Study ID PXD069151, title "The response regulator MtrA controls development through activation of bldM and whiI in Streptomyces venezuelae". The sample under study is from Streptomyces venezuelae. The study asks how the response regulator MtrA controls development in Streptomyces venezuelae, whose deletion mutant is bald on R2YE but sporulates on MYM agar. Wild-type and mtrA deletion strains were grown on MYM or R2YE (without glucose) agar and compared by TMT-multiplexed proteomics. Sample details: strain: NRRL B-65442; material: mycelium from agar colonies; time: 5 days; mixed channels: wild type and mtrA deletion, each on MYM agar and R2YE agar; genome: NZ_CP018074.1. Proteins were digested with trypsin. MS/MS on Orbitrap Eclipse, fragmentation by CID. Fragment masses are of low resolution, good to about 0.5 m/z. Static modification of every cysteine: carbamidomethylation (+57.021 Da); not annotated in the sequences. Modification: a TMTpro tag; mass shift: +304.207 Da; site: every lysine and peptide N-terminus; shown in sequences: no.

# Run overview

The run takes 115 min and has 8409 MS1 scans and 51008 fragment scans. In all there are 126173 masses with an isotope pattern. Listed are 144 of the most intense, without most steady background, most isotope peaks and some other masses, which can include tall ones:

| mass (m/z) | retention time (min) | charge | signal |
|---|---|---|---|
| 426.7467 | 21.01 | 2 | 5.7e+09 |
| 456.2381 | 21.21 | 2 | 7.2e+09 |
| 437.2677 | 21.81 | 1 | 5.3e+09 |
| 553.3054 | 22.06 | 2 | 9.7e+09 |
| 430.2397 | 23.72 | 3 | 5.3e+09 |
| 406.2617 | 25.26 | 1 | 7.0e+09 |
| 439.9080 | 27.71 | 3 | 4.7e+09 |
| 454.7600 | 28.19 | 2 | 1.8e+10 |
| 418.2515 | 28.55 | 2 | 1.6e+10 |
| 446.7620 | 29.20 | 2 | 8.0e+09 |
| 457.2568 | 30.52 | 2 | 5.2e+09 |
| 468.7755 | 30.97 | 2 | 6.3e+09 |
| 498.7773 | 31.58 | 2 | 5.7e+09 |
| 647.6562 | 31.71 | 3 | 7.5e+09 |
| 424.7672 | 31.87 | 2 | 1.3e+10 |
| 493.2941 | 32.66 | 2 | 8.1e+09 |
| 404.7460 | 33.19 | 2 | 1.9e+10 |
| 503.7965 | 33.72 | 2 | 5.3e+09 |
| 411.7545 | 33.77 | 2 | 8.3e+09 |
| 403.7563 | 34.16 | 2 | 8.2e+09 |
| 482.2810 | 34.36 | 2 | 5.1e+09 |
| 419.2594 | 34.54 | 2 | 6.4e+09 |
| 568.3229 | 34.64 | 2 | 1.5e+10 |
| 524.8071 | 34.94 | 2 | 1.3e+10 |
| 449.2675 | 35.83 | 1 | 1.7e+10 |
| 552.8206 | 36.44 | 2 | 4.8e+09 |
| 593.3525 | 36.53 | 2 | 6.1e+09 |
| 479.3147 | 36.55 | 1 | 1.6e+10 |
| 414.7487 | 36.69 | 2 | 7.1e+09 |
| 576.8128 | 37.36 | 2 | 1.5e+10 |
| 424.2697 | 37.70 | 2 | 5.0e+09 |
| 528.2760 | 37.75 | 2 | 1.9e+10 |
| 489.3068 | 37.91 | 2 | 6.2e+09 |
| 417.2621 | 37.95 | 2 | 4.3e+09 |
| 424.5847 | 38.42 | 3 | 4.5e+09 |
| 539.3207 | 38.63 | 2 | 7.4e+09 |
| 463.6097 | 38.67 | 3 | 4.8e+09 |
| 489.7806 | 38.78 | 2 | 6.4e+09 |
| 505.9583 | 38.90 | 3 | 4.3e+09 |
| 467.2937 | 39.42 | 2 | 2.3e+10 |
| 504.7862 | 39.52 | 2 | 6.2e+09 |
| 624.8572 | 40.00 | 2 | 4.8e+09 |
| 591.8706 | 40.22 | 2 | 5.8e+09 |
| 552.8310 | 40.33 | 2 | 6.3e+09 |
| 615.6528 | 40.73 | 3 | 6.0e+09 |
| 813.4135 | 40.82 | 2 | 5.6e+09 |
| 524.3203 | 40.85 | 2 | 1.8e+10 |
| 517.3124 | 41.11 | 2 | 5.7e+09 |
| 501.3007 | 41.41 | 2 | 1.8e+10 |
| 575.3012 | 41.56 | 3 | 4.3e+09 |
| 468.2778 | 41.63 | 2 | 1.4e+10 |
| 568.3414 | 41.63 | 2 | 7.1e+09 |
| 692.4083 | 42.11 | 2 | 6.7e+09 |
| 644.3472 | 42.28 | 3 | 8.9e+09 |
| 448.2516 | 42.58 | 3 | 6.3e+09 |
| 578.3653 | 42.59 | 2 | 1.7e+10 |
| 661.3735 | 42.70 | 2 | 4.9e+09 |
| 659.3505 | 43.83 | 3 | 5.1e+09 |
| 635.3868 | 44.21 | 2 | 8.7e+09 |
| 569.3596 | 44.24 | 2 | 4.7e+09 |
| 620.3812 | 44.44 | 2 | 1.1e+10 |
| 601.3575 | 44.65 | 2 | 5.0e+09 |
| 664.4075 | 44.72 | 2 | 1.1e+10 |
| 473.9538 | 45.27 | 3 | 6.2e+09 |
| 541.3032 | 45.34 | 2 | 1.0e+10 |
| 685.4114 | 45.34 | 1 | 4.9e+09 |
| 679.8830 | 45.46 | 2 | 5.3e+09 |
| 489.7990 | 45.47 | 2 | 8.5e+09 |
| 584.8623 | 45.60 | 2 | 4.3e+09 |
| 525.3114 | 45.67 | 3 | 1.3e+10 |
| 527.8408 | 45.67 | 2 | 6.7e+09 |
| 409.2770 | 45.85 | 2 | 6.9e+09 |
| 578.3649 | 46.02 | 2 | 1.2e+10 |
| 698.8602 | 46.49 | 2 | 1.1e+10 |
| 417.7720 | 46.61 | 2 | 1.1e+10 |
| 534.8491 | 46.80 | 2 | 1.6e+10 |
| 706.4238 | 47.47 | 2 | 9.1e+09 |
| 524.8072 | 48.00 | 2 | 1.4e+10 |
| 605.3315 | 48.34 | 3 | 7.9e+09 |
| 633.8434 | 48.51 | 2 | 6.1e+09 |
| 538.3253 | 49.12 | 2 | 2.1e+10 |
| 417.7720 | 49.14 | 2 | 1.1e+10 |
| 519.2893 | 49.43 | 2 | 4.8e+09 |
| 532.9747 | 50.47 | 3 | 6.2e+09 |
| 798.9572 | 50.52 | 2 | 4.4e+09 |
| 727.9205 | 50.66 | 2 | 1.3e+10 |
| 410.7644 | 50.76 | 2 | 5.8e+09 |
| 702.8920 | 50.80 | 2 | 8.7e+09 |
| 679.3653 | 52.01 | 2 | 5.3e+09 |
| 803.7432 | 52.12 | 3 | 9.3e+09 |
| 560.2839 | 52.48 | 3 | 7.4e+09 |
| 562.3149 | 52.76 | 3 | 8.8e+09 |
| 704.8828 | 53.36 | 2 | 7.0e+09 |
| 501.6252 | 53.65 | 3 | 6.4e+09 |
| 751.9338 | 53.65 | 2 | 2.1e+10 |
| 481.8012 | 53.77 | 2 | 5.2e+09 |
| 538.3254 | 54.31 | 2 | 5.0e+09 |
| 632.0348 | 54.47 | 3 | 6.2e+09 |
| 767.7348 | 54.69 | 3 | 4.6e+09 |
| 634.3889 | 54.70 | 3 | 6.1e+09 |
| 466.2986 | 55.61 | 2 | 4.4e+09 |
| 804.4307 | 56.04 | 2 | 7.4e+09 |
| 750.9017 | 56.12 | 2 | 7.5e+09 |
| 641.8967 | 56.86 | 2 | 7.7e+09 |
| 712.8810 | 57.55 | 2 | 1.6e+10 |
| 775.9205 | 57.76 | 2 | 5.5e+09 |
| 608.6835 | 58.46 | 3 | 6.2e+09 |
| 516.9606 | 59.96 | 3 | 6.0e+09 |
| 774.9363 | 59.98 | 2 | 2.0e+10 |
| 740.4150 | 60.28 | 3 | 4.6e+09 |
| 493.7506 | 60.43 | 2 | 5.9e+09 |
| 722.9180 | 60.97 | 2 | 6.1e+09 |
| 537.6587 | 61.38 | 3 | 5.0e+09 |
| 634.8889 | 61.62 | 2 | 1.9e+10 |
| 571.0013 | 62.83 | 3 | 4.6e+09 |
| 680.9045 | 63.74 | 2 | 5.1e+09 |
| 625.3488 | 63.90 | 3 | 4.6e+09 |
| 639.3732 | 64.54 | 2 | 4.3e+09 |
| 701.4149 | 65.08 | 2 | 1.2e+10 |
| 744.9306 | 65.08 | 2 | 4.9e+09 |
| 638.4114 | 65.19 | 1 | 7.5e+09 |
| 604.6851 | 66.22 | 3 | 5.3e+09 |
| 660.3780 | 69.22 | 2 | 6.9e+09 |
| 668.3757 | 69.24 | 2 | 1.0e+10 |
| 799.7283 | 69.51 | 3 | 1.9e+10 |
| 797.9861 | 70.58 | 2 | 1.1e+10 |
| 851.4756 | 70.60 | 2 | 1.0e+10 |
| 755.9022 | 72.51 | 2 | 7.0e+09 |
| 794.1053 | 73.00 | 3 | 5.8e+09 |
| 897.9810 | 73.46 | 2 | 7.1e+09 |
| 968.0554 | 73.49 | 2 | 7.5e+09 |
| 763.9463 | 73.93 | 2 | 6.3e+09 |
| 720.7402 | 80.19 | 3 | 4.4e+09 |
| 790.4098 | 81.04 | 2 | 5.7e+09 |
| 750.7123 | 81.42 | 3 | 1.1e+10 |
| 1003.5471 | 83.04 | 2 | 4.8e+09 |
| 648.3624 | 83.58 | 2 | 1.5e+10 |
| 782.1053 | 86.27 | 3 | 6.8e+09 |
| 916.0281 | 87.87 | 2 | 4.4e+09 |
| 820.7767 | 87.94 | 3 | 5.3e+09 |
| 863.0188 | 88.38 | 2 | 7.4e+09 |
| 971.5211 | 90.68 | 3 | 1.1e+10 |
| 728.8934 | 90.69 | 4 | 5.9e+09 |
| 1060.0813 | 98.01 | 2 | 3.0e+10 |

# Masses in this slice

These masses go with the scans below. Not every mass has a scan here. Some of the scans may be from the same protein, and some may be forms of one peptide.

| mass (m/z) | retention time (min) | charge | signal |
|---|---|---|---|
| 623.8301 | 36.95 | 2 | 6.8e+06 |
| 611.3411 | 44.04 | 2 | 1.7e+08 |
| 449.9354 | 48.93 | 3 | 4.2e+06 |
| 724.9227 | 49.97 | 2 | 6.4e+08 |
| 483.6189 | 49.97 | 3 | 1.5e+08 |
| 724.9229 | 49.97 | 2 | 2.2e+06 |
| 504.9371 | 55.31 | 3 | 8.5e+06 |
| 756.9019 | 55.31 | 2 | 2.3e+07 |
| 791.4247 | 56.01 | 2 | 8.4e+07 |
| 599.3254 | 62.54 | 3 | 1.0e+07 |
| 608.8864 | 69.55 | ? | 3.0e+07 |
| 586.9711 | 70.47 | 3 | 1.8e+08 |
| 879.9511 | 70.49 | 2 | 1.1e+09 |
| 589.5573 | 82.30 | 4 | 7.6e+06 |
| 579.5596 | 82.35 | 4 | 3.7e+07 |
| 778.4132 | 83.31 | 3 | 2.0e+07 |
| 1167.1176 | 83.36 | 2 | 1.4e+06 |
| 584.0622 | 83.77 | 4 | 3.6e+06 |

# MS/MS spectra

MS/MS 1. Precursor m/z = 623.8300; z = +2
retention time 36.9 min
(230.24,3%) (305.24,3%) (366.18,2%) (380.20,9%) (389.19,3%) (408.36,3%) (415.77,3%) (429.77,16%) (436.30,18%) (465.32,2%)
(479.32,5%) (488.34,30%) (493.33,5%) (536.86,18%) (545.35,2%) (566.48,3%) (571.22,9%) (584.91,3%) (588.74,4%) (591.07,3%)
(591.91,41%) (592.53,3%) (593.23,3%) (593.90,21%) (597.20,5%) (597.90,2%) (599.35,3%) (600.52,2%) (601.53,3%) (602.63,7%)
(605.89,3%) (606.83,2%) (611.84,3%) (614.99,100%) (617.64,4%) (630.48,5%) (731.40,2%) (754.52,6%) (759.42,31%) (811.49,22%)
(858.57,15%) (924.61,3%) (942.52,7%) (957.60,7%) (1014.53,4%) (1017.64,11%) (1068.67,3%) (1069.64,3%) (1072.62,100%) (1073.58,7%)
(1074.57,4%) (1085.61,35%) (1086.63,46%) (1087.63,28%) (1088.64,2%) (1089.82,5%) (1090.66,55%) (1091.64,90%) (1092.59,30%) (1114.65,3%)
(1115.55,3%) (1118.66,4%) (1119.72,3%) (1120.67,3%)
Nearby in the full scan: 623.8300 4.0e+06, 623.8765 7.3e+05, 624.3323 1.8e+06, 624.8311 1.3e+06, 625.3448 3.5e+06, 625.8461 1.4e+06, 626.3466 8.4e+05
Ranking:
* MGHEVVDR (0.99)
Protein: Coproporphyrinogen III oxidase (hemG, A0A5P2ALU9)
Labelled peaks: 1072.62 -> b7; 614.99 -> p-18^2; 759.42 -> b4; 488.34 -> y4; 811.49 -> y7; 436.30 -> b1; 536.86 -> b7^2; 429.77 -> b5^2; 858.57 -> b5; 380.20 -> b4^2; 1073.58 -> b7+i; 957.60 -> b6; 754.52 -> y6; 630.48 -> b3; 493.33 -> b2; 389.19 -> y3; 408.36 -> a1; 599.35 -> y5-18; 465.32 -> a2

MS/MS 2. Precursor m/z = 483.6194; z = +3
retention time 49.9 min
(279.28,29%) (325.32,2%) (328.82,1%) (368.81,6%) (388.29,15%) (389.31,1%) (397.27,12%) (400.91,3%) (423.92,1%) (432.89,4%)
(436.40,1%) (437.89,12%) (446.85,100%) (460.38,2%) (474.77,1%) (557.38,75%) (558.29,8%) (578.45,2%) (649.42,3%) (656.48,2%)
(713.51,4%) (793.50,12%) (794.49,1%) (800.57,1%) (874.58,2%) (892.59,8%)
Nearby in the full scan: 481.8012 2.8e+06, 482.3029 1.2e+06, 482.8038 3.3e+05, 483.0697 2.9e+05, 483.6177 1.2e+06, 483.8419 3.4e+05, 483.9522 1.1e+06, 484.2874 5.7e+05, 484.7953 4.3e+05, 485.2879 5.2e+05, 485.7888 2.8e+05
Ranking:
* TTAASGVPATIR (0.99)
Protein: ABC transporter (DEJ46_26980, A0A5P2AVX0)
Labelled peaks: 446.85 -> b7^2; 557.38 -> y5; 279.28 -> y5^2; 388.29 -> b6-18^2; 793.50 -> b6; 437.89 -> b7-18^2; 397.27 -> b6^2; 892.59 -> b7; 558.29 -> y5+i; 368.81 -> b5^2; 713.51 -> y7; 649.42 -> b4; 400.91 -> y8^2; 874.58 -> b7-18; 656.48 -> y6; 325.32 -> b4^2; 578.45 -> b3; 460.38 -> y4; 800.57 -> y8; 794.49 -> b6+i

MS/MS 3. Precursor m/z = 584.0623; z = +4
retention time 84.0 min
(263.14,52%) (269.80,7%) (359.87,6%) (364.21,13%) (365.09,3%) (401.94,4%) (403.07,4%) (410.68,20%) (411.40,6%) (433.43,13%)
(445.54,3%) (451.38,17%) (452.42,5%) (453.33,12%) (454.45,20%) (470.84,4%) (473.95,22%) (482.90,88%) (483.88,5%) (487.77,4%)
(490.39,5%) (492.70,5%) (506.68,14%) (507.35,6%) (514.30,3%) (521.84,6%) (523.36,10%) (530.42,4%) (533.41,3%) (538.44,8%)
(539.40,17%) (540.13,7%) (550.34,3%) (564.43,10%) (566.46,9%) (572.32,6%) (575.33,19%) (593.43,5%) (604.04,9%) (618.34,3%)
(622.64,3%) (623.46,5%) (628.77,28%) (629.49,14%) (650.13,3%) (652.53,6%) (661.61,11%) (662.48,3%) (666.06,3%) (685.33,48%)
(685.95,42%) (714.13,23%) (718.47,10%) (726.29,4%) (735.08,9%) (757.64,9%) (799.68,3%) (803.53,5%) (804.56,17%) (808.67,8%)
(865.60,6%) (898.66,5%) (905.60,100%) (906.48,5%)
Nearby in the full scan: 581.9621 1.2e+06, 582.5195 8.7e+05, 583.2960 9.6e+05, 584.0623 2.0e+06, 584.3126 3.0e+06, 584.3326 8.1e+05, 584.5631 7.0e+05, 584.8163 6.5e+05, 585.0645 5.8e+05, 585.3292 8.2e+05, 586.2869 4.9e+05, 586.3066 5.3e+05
Ranking:
* ANVEFFDELGSPGGASK (0.99)
Protein: Ferredoxin (DEJ50_21390, A0A5P2D4H8)
Labelled peaks: 482.90 -> y8^2; 685.33 -> b9^2; 628.77 -> b8^2; 714.13 -> b10^2; 473.95 -> y8-18^2; 454.45 -> y7^2; 410.68 -> y6^2; 539.40 -> y9^2; 451.38 -> y1; 433.43 -> b5^2 or y1-18; 661.61 -> y11^2; 718.47 -> b4; 604.04 -> y10^2; 735.08 -> y12^2; 757.64 -> b11^2; 538.44 -> y2; 808.67 -> y13^2; 572.32 -> b3-17; 865.60 -> b5; 452.42 -> y1+i; 490.39 -> b2

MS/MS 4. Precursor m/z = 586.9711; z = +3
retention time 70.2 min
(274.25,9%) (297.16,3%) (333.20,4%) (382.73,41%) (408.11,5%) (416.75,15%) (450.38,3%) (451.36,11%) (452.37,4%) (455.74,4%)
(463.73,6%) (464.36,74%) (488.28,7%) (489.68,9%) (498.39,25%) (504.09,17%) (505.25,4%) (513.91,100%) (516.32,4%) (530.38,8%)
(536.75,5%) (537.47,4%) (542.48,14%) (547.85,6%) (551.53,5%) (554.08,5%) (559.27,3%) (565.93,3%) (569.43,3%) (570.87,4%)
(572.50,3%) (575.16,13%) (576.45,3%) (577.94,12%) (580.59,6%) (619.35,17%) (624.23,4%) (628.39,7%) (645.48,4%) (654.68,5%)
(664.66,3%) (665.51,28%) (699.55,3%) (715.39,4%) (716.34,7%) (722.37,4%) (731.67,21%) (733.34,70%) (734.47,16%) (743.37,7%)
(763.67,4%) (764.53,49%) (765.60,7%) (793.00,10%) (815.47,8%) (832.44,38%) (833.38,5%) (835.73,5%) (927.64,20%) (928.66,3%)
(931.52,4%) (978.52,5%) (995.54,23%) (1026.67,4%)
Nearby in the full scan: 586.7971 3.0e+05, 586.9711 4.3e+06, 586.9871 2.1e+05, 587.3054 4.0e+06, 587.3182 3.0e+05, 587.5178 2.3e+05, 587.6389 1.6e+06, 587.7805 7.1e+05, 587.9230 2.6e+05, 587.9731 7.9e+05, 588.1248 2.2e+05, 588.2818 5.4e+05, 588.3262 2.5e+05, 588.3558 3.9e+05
Ranking:
* FVNVYVNDDDVR (0.99)
Protein: Molybdopterin synthase sulfur carrier subunit (DEJ50_14780, A0A5P2D180)
Labelled peaks: 513.91 -> b6^2; 464.36 -> b5^2; 733.34 -> y6; 764.53 -> b4; 382.73 -> b4^2; 832.44 -> y7; 665.51 -> b3; 498.39 -> y8^2; 995.54 -> y8; 927.64 -> b5; 619.35 -> y5; 734.47 -> y6+i; 416.75 -> y7^2; 793.00 -> b11^2; 274.25 -> y2; 628.39 -> b8^2; 765.60 -> b4+i; 547.85 -> y9^2; 833.38 -> y7+i; 551.53 -> b2; 978.52 -> y8-17; 1026.67 -> b6; 570.87 -> b7^2; 715.39 -> y6-18; 928.66 -> b5+i

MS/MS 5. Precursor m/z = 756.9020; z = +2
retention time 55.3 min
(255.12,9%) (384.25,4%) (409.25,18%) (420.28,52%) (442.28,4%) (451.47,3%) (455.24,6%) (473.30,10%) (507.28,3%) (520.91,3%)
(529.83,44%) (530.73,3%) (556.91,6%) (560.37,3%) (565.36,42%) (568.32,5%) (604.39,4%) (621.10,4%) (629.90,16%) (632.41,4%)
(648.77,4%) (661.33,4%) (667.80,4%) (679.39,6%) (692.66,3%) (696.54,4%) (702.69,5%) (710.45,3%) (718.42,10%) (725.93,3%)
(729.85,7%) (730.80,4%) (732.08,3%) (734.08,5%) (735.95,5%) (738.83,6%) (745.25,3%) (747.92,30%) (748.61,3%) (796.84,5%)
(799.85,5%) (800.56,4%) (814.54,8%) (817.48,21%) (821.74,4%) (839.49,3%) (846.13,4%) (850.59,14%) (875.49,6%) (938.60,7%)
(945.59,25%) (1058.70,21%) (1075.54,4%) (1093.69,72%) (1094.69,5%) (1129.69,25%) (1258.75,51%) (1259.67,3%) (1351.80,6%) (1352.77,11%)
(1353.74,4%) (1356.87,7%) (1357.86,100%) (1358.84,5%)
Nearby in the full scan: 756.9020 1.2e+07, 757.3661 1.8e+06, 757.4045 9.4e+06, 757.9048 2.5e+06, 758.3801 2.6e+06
Ranking:
* DPSGGVQLAEVH (0.99)
Protein: Trk system potassium uptake protein TrkA (DEJ51_25495, A0A5P2DPK6)
Labelled peaks: 1357.86 -> b11; 1093.69 -> y11; 420.28 -> b1; 1258.75 -> b10; 747.92 -> p-18^2; 945.59 -> b7; 1129.69 -> b9; 817.48 -> b6; 1058.70 -> b8; 718.42 -> b5; 255.12 -> y2; 679.39 -> y6-17; 568.32 -> y5; 1094.69 -> y11+i; 1358.84 -> b11+i; 661.33 -> b4; 604.39 -> b3; 384.25 -> y3; 696.54 -> y6; 1075.54 -> y11-18; 1259.67 -> b10+i

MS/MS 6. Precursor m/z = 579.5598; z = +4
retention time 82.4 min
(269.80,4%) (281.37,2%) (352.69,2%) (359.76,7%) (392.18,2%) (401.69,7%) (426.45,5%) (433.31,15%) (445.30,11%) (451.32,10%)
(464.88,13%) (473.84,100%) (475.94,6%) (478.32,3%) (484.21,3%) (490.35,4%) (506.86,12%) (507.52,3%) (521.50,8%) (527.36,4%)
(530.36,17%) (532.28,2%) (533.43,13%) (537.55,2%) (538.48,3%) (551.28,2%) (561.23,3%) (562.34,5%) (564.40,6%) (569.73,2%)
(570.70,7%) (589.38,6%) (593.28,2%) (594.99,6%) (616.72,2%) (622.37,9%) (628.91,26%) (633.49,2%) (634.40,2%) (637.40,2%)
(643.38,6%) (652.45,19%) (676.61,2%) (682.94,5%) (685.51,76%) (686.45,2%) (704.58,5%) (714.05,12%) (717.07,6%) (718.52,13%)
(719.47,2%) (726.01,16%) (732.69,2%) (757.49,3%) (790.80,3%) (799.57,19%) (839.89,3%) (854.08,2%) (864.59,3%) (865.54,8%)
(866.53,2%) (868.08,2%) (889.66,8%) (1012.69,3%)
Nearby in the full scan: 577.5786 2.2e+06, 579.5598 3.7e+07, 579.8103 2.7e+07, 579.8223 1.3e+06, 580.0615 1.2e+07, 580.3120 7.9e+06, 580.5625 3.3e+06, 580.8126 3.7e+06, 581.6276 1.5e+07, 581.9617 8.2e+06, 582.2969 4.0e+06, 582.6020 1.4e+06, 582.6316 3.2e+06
Ranking:
* ANVEFFDELGS[Dehydrated]PGGASK (0.25)
* ANVEFFDELGSPGGAS[Dehydrated]K (0.20)
* other (0.55)
Protein: Ferredoxin (DEJ50_21390, A0A5P2D4H8), if the peptide is right
Labelled peaks (first sequence): 473.84 -> y8^2; 685.51 -> b9^2; 628.91 -> b8^2; 799.57 -> y13^2; 652.45 -> y11^2; 530.36 -> y9^2; 726.01 -> y12^2; 433.31 -> y1-18 or b5^2; 718.52 -> b4; 464.88 -> y8-18^2; 714.05 -> b10^2; 506.86 -> b6^2; 445.30 -> y7^2; 451.32 -> y1; 889.66 -> y7 or b15^2; 865.54 -> b5; 594.99 -> y10^2; 589.38 -> b3; 490.35 -> b2; 538.48 -> y2; 1012.69 -> b6; 854.08 -> b14^2; 719.47 -> b4+i; 866.53 -> b5+i

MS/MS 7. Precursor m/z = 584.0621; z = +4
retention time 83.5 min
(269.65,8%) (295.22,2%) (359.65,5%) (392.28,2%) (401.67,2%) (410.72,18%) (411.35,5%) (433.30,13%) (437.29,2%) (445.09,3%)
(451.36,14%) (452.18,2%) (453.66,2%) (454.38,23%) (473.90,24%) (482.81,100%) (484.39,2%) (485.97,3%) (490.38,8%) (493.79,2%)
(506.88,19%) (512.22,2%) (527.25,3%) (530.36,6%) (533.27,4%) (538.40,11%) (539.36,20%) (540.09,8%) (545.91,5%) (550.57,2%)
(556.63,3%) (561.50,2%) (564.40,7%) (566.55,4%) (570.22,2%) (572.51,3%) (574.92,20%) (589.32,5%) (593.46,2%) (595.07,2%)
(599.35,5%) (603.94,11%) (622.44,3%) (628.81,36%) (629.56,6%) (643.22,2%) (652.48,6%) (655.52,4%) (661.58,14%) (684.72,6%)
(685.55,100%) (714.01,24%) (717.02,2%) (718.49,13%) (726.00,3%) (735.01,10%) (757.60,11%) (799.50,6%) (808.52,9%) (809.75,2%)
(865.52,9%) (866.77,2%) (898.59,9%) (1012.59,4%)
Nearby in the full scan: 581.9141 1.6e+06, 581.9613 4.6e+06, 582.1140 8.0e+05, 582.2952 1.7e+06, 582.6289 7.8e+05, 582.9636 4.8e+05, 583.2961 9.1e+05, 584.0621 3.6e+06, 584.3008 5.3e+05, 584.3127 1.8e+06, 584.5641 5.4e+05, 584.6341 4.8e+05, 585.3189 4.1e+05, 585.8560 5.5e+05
Same precursor as scan 3. The peaks in common include scan 3's y6^2, y7^2, y8^2, y9^2, y10^2, y11^2, y12^2 and y13^2.
Ranking:
* ANVEFFDELGSPGGASK (0.99)
Protein: Ferredoxin (DEJ50_21390, A0A5P2D4H8)
Labelled peaks: 482.81 -> y8^2; 685.55 -> b9^2; 628.81 -> b8^2; 714.01 -> b10^2; 473.90 -> y8-18^2; 454.38 -> y7^2; 539.36 -> y9^2; 506.88 -> b6^2; 410.72 -> y6^2; 661.58 -> y11^2; 451.36 -> y1; 433.30 -> y1-18 or b5^2; 718.49 -> b4; 603.94 -> y10^2; 538.40 -> y2; 757.60 -> b11^2; 735.01 -> y12^2; 808.52 -> y13^2; 898.59 -> b15^2; 865.52 -> b5; 490.38 -> b2; 589.32 -> b3; 1012.59 -> b6; 452.18 -> y1+i; 561.50 -> a3

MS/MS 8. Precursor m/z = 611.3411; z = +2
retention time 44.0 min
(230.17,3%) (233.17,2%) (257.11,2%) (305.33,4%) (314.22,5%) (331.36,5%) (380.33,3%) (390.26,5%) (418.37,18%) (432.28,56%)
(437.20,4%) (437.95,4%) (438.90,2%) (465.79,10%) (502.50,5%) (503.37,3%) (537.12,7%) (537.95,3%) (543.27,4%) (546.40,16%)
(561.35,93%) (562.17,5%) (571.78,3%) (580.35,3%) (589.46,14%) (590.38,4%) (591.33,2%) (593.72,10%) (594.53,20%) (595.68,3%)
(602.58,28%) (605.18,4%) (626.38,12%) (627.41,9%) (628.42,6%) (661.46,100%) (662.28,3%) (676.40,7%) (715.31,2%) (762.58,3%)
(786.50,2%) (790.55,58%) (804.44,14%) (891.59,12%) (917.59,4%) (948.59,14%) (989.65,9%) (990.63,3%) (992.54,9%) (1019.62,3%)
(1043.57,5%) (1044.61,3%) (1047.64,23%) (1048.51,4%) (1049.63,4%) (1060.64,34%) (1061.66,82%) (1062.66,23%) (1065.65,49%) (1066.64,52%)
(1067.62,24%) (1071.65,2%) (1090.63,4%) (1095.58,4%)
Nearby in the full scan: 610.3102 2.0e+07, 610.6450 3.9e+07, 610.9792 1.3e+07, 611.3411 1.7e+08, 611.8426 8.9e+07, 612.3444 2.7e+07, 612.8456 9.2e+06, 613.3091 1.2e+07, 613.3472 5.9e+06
Ranking:
* LQDETGVR (0.99)
Protein: Trk system potassium uptake protein TrkA (DEJ51_25495, A0A5P2DPK6)
Labelled peaks: 661.46 -> b3; 561.35 -> y5; 790.55 -> b4; 432.28 -> y4; 602.58 -> p-18^2; 1047.64 -> b7; 418.37 -> b1; 546.40 -> b2; 948.59 -> b6; 804.44 -> y7; 891.59 -> b5; 676.40 -> y6; 314.22 -> y3-17; 331.36 -> y3; 562.17 -> y5+i; 543.27 -> y5-18; 1048.51 -> b7+i; 662.28 -> b3+i; 1019.62 -> a7; 786.50 -> y7-18

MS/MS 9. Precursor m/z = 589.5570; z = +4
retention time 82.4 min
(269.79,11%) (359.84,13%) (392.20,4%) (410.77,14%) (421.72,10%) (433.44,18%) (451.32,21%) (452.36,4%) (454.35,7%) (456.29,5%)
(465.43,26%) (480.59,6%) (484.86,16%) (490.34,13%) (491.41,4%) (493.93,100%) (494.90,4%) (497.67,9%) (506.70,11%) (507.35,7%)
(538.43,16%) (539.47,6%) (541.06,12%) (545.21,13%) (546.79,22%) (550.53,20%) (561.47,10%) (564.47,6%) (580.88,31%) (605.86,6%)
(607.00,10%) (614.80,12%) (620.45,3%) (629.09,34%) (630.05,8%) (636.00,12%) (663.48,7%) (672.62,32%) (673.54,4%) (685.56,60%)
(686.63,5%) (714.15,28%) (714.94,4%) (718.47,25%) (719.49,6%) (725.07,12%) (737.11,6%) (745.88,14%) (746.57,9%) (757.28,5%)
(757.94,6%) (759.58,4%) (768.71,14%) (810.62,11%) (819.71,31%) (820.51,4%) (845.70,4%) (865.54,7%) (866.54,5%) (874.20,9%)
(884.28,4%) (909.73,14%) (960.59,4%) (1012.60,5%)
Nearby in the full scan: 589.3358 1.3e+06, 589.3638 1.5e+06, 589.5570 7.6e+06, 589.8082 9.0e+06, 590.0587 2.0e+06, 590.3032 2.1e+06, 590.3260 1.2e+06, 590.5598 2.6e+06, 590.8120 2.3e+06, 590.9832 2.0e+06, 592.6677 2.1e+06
Ranking: unknown

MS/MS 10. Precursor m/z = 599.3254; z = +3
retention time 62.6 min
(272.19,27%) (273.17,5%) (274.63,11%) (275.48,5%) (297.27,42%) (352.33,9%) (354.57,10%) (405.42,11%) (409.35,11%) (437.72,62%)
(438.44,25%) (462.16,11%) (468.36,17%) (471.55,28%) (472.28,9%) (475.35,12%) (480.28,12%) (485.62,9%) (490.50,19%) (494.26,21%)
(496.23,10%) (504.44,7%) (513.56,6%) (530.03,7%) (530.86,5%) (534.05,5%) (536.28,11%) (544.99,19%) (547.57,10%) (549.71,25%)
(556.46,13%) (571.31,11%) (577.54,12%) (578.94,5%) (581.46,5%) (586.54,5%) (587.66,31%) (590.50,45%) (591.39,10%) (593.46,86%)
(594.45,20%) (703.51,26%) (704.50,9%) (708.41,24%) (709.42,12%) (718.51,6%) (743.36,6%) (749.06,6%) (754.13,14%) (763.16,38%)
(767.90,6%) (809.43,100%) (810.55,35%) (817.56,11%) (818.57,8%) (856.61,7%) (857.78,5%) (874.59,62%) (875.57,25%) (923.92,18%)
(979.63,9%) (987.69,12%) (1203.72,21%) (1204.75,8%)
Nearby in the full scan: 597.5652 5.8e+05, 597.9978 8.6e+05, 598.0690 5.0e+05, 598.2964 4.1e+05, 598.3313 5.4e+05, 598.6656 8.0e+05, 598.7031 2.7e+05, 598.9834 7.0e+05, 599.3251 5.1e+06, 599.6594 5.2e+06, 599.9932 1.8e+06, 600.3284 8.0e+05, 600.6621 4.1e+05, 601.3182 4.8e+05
Ranking:
* GIDLNGITDPSHPR (0.99)
Protein: DNA polymerase III subunit alpha (DEJ46_29540, A0A5P2AWS2)
Labelled peaks: 809.43 -> y7; 874.59 -> b6; 590.50 -> b3; 297.27 -> y5^2; 763.16 -> b12^2; 810.55 -> y7+i; 272.19 -> y2; 703.51 -> b4; 875.57 -> b6+i; 708.41 -> y6; 494.26 -> b7^2; 1203.72 -> b9; 544.99 -> b8^2; 490.50 -> y9^2; 754.13 -> b12-18^2; 709.42 -> y6+i; 987.69 -> b7; 475.35 -> b2; 405.42 -> y7^2; 462.16 -> y8^2; 409.35 -> y3; 817.56 -> b5; 496.23 -> y4; 547.57 -> y10^2; 591.39 -> b3+i; 979.63 -> y9; 704.50 -> b4+i; 1204.75 -> b9+i; 856.61 -> b6-18; 857.78 -> b6-18+i

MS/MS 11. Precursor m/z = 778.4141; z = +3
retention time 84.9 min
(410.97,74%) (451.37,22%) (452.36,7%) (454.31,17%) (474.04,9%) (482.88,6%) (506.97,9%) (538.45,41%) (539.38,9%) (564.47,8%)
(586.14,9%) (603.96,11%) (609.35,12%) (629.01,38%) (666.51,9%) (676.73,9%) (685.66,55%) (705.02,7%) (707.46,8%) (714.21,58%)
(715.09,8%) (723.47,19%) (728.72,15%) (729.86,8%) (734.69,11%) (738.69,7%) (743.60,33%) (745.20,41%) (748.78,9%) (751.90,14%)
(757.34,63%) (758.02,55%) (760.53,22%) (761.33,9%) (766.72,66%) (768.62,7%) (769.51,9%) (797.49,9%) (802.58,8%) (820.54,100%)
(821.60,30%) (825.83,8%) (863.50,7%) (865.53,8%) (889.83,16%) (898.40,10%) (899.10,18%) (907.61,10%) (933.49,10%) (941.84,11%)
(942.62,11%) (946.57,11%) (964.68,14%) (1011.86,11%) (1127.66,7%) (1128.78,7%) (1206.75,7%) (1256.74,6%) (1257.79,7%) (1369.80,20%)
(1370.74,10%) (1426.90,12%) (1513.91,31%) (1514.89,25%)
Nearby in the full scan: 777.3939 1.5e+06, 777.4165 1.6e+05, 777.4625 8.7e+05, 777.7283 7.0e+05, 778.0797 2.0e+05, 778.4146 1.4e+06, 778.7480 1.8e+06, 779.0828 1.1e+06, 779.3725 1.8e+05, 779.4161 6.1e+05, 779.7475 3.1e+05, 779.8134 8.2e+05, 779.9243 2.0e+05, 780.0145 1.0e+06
The same neutral mass as scan 3, at another charge. Recurring here: that scan's b10^2, b11^2, y1, y2, y6^2, y7^2, y8^2 and y10^2.
Ranking:
* ANVEFFDELGSPGGASK (0.99)
Protein: Ferredoxin (DEJ50_21390, A0A5P2D4H8)
Labelled peaks: 820.54 -> y6; 410.97 -> y6^2; 757.34 -> b11^2; 714.21 -> b10^2; 685.66 -> b9^2; 538.45 -> y2; 629.01 -> b8^2; 1513.91 -> b11; 821.60 -> y6+i; 1514.89 -> b11+i; 451.37 -> y1; 1369.80 -> b9; 723.47 -> y5; 454.31 -> y7^2; 964.68 -> y8; 609.35 -> y3; 1426.90 -> b10; 603.96 -> y10^2; 946.57 -> y8-18; 898.40 -> b15^2; 907.61 -> y7; 1370.74 -> b9+i; 666.51 -> y4; 506.97 -> b6^2; 474.04 -> y8-18^2; 564.47 -> b7^2; 865.53 -> b5; 802.58 -> y6-18; 705.02 -> b10-18^2; 452.36 -> y1+i; 1127.66 -> b7; 1206.75 -> y10; 482.88 -> y8^2; 1256.74 -> b8

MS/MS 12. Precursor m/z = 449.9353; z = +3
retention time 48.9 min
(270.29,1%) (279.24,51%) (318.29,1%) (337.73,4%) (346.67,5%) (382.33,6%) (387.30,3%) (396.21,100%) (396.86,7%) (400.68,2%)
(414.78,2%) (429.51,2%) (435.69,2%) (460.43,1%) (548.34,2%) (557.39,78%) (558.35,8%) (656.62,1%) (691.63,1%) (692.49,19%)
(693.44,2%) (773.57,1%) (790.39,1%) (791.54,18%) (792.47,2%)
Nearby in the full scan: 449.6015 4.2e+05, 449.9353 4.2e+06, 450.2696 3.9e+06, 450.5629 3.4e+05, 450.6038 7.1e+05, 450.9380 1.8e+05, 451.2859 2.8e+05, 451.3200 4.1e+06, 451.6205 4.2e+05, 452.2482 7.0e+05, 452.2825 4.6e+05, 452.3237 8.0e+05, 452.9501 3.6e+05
Relative to scan 2, the neutral mass is about 101.05 Da lighter. The peaks in common include scan 2's y5, y5^2 and y8^2. Moved by the same mass, divided by the ion's charge: scan 2's b4 to 548.34 (b3 here), b6 to 692.49 (b5 here), b6^2 to 346.67 (b5^2 here), b7 to 791.54 (b6 here), b7^2 to 396.21 (b6^2 here).
Ranking:
* TAASGVPATIR (0.90)
Protein: ABC transporter (DEJ46_26980, A0A5P2AVX0)
Labelled peaks: 396.21 -> b6^2; 557.39 -> y5; 279.24 -> y5^2; 692.49 -> b5; 791.54 -> b6; 558.35 -> y5+i; 346.67 -> b5^2; 337.73 -> b5-18^2; 387.30 -> b6-18^2; 400.68 -> y8^2; 548.34 -> b3; 693.44 -> b5+i; 792.47 -> b6+i

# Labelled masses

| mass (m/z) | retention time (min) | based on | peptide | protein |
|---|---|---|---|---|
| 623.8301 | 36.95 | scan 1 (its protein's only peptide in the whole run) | MGHEVVDR | hemG (rests on one peptide) |
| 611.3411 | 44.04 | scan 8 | LQDETGVR | Trk system potassium uptake protein TrkA (A0A5P2DPK6) |
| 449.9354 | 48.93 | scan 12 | TAASGVPATIR | ABC transporter (A0A5P2AVX0) |
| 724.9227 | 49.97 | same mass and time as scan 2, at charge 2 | TTAASGVPATIR | ABC transporter (A0A5P2AVX0) |
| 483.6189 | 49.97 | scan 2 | TTAASGVPATIR | ABC transporter (A0A5P2AVX0) |
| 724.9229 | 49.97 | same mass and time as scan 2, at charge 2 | TTAASGVPATIR | ABC transporter (A0A5P2AVX0) |
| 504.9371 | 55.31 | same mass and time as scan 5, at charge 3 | DPSGGVQLAEVH | Trk system potassium uptake protein TrkA (A0A5P2DPK6) |
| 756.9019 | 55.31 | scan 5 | DPSGGVQLAEVH | Trk system potassium uptake protein TrkA (A0A5P2DPK6) |
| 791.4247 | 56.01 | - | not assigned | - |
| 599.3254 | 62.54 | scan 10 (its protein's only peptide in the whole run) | GIDLNGITDPSHPR | DNA polymerase III subunit alpha (A0A5P2AWS2) (rests on one peptide) |
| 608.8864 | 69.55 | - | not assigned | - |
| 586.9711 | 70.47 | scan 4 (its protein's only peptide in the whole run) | FVNVYVNDDDVR | Molybdopterin synthase sulfur carrier subunit (A0A5P2D180) (rests on one peptide) |
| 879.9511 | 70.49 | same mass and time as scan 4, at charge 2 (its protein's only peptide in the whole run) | FVNVYVNDDDVR | Molybdopterin synthase sulfur carrier subunit (A0A5P2D180) (rests on one peptide) |
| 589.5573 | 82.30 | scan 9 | not assigned | - |
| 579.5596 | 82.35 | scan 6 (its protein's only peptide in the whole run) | ANVEFFDELGS[Dehydrated]PGGASK (only a guess) | Ferredoxin (A0A5P2D4H8), if the peptide is right (rests on one peptide) |
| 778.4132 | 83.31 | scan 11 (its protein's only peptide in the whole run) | ANVEFFDELGSPGGASK | Ferredoxin (A0A5P2D4H8) (rests on one peptide) |
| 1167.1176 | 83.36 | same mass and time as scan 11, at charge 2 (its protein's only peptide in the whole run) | ANVEFFDELGSPGGASK | Ferredoxin (A0A5P2D4H8) (rests on one peptide) |
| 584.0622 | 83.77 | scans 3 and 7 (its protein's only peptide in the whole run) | ANVEFFDELGSPGGASK | Ferredoxin (A0A5P2D4H8) (rests on one peptide) |

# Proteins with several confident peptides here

- Scans 2 and 12: 2 peptides of ABC transporter (DEJ46_26980, A0A5P2AVX0). These scans cover residues 90-101 of its 258 residues.
- Scans 5 and 8: 2 peptides of Trk system potassium uptake protein TrkA (DEJ51_25495, A0A5P2DPK6). These scans cover residues 141-152 and 165-172 of its 222 residues.